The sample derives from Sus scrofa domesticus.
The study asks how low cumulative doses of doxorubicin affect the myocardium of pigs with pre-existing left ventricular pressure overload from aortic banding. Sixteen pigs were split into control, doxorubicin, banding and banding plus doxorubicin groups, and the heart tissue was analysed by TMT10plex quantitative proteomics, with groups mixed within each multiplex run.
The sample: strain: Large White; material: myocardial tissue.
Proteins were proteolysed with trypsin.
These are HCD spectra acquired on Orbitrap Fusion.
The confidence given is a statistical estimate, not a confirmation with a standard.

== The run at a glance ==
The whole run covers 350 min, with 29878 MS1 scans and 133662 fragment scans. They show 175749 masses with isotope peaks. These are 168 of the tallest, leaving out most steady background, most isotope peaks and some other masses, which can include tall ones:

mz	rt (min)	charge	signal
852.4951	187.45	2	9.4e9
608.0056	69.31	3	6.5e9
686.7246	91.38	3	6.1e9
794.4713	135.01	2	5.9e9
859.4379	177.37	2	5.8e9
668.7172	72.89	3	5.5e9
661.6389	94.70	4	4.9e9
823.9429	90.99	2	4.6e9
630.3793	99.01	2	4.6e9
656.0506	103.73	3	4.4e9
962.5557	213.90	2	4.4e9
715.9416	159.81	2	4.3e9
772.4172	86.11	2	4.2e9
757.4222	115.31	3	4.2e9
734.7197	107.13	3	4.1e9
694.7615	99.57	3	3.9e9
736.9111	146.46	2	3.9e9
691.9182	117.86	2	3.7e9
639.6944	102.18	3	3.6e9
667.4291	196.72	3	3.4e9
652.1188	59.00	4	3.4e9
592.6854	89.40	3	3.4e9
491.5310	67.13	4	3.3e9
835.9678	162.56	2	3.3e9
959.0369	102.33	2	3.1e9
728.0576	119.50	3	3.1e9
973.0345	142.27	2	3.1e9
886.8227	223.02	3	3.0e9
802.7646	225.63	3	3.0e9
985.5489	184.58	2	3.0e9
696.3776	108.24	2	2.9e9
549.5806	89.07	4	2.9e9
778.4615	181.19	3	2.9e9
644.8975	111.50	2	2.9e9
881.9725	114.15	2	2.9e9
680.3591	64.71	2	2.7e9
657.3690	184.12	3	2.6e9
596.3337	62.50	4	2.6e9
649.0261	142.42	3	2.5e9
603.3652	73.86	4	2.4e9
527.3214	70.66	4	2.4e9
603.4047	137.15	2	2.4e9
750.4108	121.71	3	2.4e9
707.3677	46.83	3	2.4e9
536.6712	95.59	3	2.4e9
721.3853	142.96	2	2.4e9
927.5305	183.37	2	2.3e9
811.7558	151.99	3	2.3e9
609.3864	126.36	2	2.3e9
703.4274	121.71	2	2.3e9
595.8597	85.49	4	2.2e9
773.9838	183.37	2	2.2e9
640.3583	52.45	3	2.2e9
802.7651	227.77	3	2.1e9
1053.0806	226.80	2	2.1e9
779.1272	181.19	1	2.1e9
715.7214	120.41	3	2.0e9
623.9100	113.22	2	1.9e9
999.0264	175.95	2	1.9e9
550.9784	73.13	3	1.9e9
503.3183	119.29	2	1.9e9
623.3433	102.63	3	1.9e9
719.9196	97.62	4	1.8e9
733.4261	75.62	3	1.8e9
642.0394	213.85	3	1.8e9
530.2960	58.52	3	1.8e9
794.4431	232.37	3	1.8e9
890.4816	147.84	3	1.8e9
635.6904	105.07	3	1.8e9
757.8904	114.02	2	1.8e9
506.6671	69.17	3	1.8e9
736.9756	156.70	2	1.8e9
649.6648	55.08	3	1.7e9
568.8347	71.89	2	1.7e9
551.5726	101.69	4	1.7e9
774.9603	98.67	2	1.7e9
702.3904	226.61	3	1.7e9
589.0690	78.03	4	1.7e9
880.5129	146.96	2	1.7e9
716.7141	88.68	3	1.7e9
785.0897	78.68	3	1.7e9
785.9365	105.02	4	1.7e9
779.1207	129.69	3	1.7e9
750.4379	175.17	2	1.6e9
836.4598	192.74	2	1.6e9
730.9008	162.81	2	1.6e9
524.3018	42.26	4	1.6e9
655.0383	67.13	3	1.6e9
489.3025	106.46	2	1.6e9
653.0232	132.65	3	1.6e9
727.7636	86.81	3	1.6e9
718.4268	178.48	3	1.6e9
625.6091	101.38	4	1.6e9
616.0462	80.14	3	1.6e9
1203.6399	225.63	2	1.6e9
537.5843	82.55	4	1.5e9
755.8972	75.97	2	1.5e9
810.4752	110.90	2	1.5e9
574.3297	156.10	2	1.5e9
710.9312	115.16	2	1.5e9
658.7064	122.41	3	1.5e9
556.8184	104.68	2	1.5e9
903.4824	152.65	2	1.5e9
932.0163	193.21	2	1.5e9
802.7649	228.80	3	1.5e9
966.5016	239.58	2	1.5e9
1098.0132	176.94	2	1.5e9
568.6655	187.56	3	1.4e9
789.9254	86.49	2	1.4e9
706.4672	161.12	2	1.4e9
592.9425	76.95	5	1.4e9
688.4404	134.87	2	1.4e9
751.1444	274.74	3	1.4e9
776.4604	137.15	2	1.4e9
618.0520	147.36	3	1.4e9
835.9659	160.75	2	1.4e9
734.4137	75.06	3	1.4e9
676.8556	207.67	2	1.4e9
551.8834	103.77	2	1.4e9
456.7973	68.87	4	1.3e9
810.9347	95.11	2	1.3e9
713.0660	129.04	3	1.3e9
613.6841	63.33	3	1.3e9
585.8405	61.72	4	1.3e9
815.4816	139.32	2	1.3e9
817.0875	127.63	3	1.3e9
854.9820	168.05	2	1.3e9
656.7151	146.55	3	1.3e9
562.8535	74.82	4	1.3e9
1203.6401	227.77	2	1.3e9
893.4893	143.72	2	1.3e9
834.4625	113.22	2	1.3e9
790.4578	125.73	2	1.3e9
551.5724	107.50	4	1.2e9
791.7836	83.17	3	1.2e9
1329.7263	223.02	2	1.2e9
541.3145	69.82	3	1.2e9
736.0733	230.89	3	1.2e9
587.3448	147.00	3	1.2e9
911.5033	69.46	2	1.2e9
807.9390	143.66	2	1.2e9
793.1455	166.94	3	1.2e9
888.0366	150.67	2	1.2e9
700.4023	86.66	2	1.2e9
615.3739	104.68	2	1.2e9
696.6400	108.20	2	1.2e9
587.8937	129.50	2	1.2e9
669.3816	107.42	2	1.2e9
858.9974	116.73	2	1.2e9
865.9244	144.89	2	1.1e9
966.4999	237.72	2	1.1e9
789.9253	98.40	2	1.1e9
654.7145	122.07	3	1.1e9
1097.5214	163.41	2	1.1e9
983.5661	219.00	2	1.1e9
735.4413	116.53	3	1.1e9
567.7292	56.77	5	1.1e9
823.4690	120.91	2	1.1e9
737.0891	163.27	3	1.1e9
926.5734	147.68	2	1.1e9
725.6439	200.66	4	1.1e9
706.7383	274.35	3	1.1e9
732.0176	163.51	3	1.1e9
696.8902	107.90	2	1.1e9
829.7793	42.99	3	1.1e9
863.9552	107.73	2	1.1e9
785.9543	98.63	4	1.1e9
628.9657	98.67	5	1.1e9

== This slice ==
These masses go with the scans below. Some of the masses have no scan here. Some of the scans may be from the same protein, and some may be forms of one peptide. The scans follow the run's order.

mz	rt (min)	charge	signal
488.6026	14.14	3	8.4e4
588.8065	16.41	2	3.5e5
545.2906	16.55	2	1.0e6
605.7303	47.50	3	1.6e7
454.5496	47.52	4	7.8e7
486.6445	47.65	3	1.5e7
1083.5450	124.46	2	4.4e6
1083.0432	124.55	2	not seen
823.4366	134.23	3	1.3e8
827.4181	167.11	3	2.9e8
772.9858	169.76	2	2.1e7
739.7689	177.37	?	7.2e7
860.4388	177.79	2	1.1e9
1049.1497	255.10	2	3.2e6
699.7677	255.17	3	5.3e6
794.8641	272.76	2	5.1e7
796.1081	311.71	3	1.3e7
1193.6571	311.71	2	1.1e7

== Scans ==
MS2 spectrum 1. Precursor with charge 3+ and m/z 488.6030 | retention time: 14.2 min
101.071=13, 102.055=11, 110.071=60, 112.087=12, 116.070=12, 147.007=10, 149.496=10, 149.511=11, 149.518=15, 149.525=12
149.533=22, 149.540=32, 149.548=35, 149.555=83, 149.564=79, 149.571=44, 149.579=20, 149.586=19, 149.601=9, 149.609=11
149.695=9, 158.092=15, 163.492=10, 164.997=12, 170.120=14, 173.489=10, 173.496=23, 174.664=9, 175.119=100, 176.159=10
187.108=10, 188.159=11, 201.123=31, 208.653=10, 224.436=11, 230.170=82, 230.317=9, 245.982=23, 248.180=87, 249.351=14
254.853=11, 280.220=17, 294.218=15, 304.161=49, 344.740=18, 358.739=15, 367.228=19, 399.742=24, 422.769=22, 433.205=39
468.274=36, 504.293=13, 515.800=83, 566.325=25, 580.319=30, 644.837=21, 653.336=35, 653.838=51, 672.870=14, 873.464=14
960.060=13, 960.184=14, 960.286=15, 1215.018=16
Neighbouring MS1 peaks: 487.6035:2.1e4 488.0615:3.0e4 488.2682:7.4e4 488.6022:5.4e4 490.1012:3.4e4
Hits:
  [TMT6plex]-K[TMT6plex]EQADEER via the M+1 peak: 0.99
Identified fragments: {"y1": 175.12, "y2": 304.16, "y3": 433.21, "b1++": 294.22, "b2++": 358.74, "b3++": 422.77, "b5++": 515.80, "b6++": 580.32, "b7++": 644.84, "y1-NH3": 158.09, "Q immonium": 101.07, "E immonium": 102.06, "R-NH3 immonium": 112.09, "intact tag": 230.17}

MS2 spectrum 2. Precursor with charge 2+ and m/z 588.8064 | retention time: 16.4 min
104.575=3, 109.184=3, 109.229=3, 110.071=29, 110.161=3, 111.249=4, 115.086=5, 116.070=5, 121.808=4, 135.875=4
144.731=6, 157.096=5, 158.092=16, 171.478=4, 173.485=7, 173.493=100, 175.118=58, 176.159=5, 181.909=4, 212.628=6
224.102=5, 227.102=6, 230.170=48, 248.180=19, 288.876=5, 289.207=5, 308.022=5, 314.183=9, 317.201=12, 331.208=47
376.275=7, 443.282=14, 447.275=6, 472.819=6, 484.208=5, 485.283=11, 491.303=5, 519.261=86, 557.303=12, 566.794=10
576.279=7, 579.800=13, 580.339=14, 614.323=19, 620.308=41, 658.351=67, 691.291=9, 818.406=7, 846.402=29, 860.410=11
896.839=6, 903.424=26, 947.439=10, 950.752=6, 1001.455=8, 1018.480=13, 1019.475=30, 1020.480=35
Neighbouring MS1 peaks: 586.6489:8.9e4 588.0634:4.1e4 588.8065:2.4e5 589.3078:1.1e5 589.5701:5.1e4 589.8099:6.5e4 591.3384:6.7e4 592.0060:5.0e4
Hits:
  [TMT6plex]-SSDTPEGVR: 0.99
Identified fragments: {"y1": 175.12, "y3": 331.21, "y5": 557.30, "y6": 658.35, "y8": 860.41, "b1": 317.20, "b3": 519.26, "b4": 620.31, "b6": 846.40, "b7": 903.42, "y1-NH3": 158.09, "y3-NH3": 314.18, "a1": 289.21, "a6": 818.41, "parent-H2O++": 579.80, "int(GV)": 157.10, "int(PE)": 227.10, "intact tag": 230.17}

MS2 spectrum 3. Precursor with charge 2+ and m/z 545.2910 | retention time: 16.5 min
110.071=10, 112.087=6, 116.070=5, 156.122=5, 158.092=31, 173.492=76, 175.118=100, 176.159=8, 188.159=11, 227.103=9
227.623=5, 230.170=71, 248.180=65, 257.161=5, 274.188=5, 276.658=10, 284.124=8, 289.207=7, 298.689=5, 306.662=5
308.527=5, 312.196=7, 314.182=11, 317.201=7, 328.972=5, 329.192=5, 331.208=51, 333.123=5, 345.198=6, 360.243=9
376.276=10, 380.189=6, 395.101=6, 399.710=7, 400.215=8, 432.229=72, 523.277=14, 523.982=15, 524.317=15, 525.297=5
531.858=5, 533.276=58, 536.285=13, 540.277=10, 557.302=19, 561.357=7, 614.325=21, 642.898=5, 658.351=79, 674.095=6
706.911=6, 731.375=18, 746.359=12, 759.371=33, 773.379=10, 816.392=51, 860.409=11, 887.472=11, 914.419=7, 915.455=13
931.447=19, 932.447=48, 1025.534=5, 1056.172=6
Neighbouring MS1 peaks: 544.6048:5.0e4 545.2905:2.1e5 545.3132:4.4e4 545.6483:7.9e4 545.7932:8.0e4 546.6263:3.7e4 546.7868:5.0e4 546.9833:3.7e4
Compared with scan 2, this peptide measures about 87.03 Da lighter. The peaks in common include scan 2's b1, y1, y3, y5 and y6. Moved by the same mass: that scan's b3 to 432.23 (b2 here), b4 to 533.28 (b3 here), b6 to 759.37 (b5 here), b7 to 816.39 (b6 here), y8 to 773.38 (y7 here).
Hits:
  [TMT6plex]-SDTPEGVR: 0.99
Identified fragments: {"y1": 175.12, "y2": 274.19, "y3": 331.21, "y5": 557.30, "y6": 658.35, "y7": 773.38, "b1": 317.20, "b2": 432.23, "b3": 533.28, "b5": 759.37, "b6": 816.39, "b7": 915.46, "y1-NH3": 158.09, "y2-NH3": 257.16, "y3-NH3": 314.18, "y5-NH3": 540.28, "a1": 289.21, "a5": 731.38, "parent-H2O++": 536.29, "int(PE)": 227.10, "int(PEG)": 284.12, "R-NH3 immonium": 112.09, "intact tag": 230.17}

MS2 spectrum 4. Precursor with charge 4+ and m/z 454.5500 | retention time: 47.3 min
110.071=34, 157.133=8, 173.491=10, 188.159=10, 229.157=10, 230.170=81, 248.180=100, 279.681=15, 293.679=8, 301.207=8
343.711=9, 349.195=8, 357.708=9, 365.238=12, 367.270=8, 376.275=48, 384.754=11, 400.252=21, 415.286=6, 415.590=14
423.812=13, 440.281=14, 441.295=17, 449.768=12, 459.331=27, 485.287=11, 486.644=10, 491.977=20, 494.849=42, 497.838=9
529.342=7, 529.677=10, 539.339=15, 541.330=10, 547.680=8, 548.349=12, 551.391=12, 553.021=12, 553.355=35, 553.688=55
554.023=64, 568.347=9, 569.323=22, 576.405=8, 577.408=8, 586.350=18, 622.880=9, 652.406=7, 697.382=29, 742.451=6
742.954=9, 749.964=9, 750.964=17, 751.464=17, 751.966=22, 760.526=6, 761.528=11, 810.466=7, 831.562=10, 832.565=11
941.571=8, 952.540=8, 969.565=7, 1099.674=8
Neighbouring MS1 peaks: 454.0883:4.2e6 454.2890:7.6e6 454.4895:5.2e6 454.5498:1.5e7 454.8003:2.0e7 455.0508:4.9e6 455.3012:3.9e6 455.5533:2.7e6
Hits:
  [TMT6plex]-AREQLAALK[TMT6plex]K[TMT6plex]: 0.99
Identified fragments: {"y1": 376.28, "y2++": 367.27, "y3++": 423.81, "y4++": 459.33, "y5++": 494.85, "y6++": 551.39, "b1": 301.21, "b2++": 229.16, "b3": 586.35, "b3++": 293.68, "b4++": 357.71, "b6++": 449.77, "b7": 969.57, "b7++": 485.29, "b2-NH3": 440.28, "b3-NH3": 569.32, "b4-NH3": 697.38, "b4-NH3++": 349.20, "b5-NH3": 810.47, "b7-NH3": 952.54, "a7": 941.57, "intact tag": 230.17}

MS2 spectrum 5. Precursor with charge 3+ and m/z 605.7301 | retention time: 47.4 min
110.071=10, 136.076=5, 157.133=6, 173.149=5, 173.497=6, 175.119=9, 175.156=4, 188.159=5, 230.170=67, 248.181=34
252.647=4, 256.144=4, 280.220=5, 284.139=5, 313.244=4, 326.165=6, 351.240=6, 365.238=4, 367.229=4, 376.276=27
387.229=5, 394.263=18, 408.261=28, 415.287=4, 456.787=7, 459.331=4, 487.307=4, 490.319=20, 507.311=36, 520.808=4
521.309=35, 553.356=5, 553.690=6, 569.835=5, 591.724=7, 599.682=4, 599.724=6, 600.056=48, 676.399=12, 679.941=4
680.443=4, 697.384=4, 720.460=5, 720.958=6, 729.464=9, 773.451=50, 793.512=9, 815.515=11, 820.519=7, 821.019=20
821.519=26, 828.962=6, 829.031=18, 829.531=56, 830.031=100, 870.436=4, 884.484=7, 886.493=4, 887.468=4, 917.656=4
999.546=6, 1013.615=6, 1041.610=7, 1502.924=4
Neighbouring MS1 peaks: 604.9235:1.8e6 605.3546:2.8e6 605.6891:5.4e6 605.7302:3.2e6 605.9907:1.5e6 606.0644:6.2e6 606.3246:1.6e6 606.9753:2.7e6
Hits:
  [TMT6plex]-AREQLAALK[TMT6plex]K[TMT6plex]: 0.90
Identified fragments: {"y1": 376.28, "y4": 917.66, "y4++": 459.33, "y8++": 679.94, "b9++": 720.46, "b4-NH3": 697.38, "parent-H2O+++": 599.72, "parent-NH3+++": 600.06, "intact tag": 230.17, "y8++ iso1": 680.44, "b9++ iso1": 720.96}
Probably co-isolated: [TMT6plex]-K[TMT6plex]NNPEPWNK[TMT6plex] (3+, m/z 605.36): y2 490.32, y3 676.40, y4 773.45, b3 815.52, y6 999.55, b5 1041.61

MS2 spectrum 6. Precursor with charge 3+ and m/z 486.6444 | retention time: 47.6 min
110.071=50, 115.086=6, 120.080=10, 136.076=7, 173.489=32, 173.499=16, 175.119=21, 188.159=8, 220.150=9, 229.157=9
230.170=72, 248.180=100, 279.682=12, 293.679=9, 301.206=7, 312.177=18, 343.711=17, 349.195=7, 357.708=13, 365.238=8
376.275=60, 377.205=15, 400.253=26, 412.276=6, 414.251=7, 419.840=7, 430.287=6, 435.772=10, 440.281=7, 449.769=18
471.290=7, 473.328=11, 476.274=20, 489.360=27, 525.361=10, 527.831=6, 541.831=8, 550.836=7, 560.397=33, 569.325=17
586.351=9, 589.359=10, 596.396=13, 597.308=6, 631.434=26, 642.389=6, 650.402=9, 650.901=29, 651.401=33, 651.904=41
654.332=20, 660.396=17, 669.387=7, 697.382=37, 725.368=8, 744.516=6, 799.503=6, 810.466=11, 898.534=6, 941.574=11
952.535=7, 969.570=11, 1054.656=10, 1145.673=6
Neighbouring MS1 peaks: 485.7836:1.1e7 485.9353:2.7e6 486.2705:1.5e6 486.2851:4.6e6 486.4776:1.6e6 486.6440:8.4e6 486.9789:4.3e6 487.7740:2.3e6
Compared with scan 5, this peptide measures about 357.26 Da lighter. The peaks in common include scan 5's y1. Moved by the same mass, divided by the ion's charge: scan 5's b9++ to 541.83 (b8++ here), y4 to 560.40 (y3 here).
Hits:
  [TMT6plex]-AREQLAALK[TMT6plex]: 0.99
Identified fragments: {"y1": 376.28, "y2": 489.36, "y3": 560.40, "y4": 631.43, "y5": 744.52, "b1": 301.21, "b2++": 229.16, "b3": 586.35, "b3++": 293.68, "b4++": 357.71, "b5++": 414.25, "b6": 898.53, "b6++": 449.77, "b7": 969.57, "b8++": 541.83, "b2-NH3": 440.28, "b2-H2O++": 220.15, "b3-NH3": 569.33, "b4-NH3": 697.38, "b4-NH3++": 349.20, "b5-NH3": 810.47, "b7-NH3": 952.54, "a7": 941.57, "intact tag": 230.17}

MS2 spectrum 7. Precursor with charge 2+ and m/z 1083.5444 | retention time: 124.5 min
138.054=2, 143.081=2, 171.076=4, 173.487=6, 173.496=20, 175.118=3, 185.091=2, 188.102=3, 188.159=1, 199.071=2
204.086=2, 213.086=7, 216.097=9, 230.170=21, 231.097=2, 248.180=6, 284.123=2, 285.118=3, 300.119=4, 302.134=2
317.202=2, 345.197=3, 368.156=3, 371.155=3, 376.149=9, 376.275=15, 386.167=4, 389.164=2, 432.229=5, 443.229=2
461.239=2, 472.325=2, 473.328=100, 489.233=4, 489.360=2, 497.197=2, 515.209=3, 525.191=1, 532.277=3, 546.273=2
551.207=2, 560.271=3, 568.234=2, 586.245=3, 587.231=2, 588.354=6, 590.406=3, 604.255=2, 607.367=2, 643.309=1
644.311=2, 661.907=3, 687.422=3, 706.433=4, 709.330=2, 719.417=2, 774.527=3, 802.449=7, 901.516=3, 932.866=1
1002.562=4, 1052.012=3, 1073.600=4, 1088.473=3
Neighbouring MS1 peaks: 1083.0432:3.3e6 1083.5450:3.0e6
Hits:
  [TMT6plex]-SDGGYTYDTSDLATIK[TMT6plex] via the M+1 peak: 0.85
Identified fragments: {"y1": 376.28, "y2": 489.36, "y3": 590.41, "y5": 774.53, "b1": 317.20, "b2": 432.23, "b4": 546.27, "b5": 709.33, "b8": 1088.47, "intact tag": 230.17}

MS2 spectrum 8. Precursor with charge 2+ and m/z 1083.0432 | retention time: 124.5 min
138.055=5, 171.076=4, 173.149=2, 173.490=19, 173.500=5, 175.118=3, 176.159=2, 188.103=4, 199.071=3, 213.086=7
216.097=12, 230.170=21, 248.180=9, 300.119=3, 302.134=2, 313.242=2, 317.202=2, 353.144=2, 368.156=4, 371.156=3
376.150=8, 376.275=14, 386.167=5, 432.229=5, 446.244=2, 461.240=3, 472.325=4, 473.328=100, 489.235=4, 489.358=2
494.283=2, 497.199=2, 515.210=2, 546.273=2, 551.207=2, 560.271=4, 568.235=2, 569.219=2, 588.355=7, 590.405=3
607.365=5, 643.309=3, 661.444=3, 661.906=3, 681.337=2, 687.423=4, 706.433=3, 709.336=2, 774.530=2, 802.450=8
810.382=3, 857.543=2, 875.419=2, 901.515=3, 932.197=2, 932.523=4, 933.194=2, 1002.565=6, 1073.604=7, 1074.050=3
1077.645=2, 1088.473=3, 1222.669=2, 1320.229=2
Hits:
  [TMT6plex]-SDGGYTYDTSDLATIK[TMT6plex]: 0.90
Identified fragments: {"y1": 376.28, "y2": 489.36, "y3": 590.41, "y4": 661.44, "y5": 774.53, "y8": 1077.65, "b1": 317.20, "b2": 432.23, "b4": 546.27, "b5": 709.34, "b6": 810.38, "b8": 1088.47, "a5": 681.34, "parent-H2O++": 1074.05, "intact tag": 230.17}

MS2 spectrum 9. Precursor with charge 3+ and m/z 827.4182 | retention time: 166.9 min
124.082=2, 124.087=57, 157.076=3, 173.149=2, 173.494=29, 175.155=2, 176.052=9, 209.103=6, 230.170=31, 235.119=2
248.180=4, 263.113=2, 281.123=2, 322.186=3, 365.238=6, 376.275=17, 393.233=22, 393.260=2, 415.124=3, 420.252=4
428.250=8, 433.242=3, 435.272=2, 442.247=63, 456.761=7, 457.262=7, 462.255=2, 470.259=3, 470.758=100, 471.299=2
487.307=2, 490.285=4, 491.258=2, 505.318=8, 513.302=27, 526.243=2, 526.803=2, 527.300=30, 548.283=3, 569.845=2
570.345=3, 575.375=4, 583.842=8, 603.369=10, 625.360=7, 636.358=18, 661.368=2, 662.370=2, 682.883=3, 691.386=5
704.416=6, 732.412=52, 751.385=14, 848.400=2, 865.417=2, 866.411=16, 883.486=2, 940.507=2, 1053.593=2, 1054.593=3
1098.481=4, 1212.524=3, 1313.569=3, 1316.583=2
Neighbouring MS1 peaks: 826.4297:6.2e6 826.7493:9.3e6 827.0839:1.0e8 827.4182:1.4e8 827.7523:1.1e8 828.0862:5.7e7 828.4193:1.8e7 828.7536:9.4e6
Hits: unassigned

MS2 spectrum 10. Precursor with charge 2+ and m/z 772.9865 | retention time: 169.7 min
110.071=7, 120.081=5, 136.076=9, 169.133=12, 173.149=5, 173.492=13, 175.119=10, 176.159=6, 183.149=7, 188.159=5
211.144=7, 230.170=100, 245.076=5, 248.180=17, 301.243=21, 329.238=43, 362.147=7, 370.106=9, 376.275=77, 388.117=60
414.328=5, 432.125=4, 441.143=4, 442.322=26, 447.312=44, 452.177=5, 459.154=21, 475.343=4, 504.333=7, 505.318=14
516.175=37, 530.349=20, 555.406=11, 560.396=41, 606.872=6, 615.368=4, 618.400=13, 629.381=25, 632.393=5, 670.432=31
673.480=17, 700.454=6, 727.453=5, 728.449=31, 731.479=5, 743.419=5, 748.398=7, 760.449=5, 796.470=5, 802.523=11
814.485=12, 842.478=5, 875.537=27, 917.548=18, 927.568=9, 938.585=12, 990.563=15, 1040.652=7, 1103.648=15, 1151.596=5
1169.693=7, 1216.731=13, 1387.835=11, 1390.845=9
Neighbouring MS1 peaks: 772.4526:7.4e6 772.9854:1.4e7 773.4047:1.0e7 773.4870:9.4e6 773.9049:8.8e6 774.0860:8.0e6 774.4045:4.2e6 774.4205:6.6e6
Hits:
  [TMT6plex]-VILDGSILEK[TMT6plex]: 0.99
Identified fragments: {"y1": 376.28, "y2": 505.32, "y3": 618.40, "y4": 731.48, "y6": 875.54, "y7": 990.56, "y8": 1103.65, "y9": 1216.73, "b1": 329.24, "b2": 442.32, "b3": 555.41, "b4": 670.43, "b5": 727.45, "b6": 814.49, "b7": 927.57, "b8": 1040.65, "b9": 1169.69, "b6-H2O": 796.47, "a1": 301.24, "a2": 414.33, "intact tag": 230.17}

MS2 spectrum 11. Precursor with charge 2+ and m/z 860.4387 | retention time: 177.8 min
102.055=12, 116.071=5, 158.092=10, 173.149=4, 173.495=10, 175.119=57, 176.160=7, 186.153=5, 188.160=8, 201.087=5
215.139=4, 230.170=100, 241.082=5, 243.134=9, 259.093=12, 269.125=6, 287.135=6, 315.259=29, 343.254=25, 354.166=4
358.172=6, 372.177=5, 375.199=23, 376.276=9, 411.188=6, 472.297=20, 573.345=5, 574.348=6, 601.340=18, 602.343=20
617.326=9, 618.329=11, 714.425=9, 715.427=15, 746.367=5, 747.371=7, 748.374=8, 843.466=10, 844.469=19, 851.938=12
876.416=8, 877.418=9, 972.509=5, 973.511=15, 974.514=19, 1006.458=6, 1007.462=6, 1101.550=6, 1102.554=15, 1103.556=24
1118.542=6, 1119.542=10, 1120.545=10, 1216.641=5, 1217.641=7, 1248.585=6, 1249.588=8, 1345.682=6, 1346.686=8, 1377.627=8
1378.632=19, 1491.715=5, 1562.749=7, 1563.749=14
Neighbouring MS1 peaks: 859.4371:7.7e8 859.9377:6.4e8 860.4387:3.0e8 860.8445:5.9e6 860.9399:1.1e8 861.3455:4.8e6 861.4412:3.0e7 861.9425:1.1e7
Hits:
  [TMT6plex]-IEEEM[Oxidation]LALQNER: 0.85
Identified fragments: {"y1": 175.12, "y7": 843.47, "y9": 1119.54, "y10": 1248.59, "y11": 1377.63, "b1": 343.25, "b2": 472.30, "b3": 601.34, "b5": 877.42, "y1-NH3": 158.09, "y2-NH3": 287.14, "a1": 315.26, "a3": 573.35, "parent-NH3++": 851.94, "E immonium": 102.06, "intact tag": 230.17, "y9 iso1": 1120.55, "y10 iso1": 1249.59}

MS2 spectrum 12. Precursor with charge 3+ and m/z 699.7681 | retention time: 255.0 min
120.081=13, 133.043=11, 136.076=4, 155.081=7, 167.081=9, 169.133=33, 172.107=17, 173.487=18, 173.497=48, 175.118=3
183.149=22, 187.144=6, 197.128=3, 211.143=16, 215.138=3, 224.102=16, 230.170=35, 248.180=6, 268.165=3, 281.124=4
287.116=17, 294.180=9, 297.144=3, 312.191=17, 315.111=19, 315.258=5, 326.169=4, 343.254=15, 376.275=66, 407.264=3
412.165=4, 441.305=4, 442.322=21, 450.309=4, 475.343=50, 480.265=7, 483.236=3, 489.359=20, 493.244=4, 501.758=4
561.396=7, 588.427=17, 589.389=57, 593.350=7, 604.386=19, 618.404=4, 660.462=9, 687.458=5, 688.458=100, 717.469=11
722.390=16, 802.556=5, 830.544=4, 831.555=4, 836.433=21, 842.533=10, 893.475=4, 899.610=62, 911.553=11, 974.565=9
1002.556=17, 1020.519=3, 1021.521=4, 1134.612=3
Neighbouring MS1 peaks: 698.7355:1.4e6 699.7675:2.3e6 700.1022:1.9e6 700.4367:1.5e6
Hits:
  [TMT6plex]-IVFVPGC[Carbamidomethyl]PVPLTIVK[TMT6plex]: 0.99
Identified fragments: {"y1": 376.28, "y2": 475.34, "y3": 588.43, "y5": 802.56, "y6": 899.61, "y6++": 450.31, "b1": 343.25, "b2": 442.32, "b3": 589.39, "b4": 688.46, "b6": 842.53, "b7": 1002.56, "y6-H2O++": 441.31, "a1": 315.26, "a3": 561.40, "a4": 660.46, "a7": 974.57, "int(PG)": 155.08, "int(VP-CO)": 169.13, "int(PL-CO)": 183.15, "int(LT-CO)": 187.14, "int(VP)": 197.13, "int(PL)": 211.14, "int(LT)": 215.14, "int(PVP)": 294.18, "int(PLT)": 312.19, "int(PGC[Carbamidomethyl])": 315.11, "int(PVPL)": 407.26, "int(PGC[Carbamidomethyl]P)": 412.17, "F immonium": 120.08, "C(cam) immonium": 133.04, "intact tag": 230.17}
Probably co-isolated: [TMT6plex]-SYLENPSLMLLDLK[TMT6plex] (3+, m/z 698.73): b2 480.27, y2 489.36, b3 593.35, y3 604.39, y4 717.47, b4 722.39, b5 836.43, b7 1020.52

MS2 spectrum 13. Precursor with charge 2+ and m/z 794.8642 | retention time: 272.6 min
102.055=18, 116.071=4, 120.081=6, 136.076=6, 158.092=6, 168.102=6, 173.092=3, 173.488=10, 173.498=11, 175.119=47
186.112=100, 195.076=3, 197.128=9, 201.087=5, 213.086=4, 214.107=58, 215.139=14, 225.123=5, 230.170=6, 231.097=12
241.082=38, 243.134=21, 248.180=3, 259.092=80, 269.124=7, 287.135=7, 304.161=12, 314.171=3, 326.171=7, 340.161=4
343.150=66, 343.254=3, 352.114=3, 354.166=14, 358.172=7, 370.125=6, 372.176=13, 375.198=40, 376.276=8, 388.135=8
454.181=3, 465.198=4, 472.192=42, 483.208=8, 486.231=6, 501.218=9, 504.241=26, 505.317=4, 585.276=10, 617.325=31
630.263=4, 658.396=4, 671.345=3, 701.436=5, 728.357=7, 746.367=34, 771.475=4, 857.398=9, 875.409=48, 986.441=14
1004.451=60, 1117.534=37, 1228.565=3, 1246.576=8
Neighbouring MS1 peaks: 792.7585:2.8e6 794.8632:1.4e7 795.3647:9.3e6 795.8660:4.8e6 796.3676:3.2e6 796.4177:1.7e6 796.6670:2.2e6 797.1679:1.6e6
Hits: unidentified

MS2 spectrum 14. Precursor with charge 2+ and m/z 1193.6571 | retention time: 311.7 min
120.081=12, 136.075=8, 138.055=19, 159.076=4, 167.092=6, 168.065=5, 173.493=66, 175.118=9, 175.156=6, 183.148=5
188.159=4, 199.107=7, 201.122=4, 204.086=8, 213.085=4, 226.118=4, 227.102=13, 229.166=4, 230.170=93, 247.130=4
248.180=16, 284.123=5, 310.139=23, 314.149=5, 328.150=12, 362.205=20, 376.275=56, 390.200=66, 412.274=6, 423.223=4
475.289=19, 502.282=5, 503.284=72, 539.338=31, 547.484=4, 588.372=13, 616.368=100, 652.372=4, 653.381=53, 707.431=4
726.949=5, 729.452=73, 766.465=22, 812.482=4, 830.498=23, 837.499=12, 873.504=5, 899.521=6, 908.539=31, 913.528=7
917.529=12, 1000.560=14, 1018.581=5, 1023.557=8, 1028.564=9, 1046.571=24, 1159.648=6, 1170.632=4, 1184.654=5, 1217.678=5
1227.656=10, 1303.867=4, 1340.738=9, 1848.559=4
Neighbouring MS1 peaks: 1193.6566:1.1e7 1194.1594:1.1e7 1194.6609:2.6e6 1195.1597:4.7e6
Hits:
  [TMT6plex]-C[Carbamidomethyl]LLLTSELGFDAAINYK[TMT6plex]: 0.99
Identified fragments: {"y1": 376.28, "y2": 539.34, "y3": 653.38, "y4": 766.47, "y5": 837.50, "y6": 908.54, "y7": 1023.56, "y8": 1170.63, "y9": 1227.66, "y10": 1340.74, "b1": 390.20, "b2": 503.28, "b3": 616.37, "b4": 729.45, "b5": 830.50, "b6": 917.53, "b7": 1046.57, "b8": 1159.65, "b5-H2O": 812.48, "b6-H2O": 899.52, "b7-H2O": 1028.56, "a1": 362.21, "a2": 475.29, "a3": 588.37, "a7": 1018.58, "parent-H2O++": 1184.65, "F immonium": 120.08, "Y immonium": 136.08, "intact tag": 230.17}

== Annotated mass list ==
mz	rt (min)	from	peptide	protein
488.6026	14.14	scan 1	[TMT6plex]-K[TMT6plex]EQADEER via the M+1 peak	ATP5IF1
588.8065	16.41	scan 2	[TMT6plex]-SSDTPEGVR	ATP5IF1
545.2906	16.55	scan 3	[TMT6plex]-SDTPEGVR	ATP5IF1
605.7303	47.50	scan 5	[TMT6plex]-AREQLAALK[TMT6plex]K[TMT6plex]	ATP5IF1
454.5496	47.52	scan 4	[TMT6plex]-AREQLAALK[TMT6plex]K[TMT6plex]	ATP5IF1
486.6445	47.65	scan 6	[TMT6plex]-AREQLAALK[TMT6plex]	ATP5IF1
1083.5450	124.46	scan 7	[TMT6plex]-SDGGYTYDTSDLATIK[TMT6plex] via the M+1 peak	RARS1
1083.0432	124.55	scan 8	[TMT6plex]-SDGGYTYDTSDLATIK[TMT6plex]	RARS1
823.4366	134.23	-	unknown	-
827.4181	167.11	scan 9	unknown	-
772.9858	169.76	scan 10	[TMT6plex]-VILDGSILEK[TMT6plex]	PTGR2
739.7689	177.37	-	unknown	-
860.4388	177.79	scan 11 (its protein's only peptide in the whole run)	[TMT6plex]-IEEEM[Oxidation]LALQNER	TAOK1 (rests on one peptide)
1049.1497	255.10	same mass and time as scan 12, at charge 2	[TMT6plex]-IVFVPGC[Carbamidomethyl]PVPLTIVK[TMT6plex]	RARS1
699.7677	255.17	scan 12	[TMT6plex]-IVFVPGC[Carbamidomethyl]PVPLTIVK[TMT6plex]	RARS1
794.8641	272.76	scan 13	unknown	-
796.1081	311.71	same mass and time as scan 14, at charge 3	[TMT6plex]-C[Carbamidomethyl]LLLTSELGFDAAINYK[TMT6plex]	PTGR2
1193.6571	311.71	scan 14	[TMT6plex]-C[Carbamidomethyl]LLLTSELGFDAAINYK[TMT6plex]	PTGR2

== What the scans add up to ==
- Scans 1, 2, 3, 4, 5 and 6: 5 peptides of ATPase inhibitor, mitochondrial (ATP5IF1, Q29307). These scans cover residues 26-34, 50-57 and 63-72 of its 108 residues.
- Scans 7, 8 and 12: 2 peptides of Arginine--tRNA ligase, cytoplasmic (RARS1, A0A4X1U740). These scans cover residues 363-393 of its 665 residues.
- Scans 10 and 14: 2 peptides of Prostaglandin reductase 2 (PTGR2, A0A8D0QAL7). These scans cover residues 107-116 and 193-209 of its 351 residues.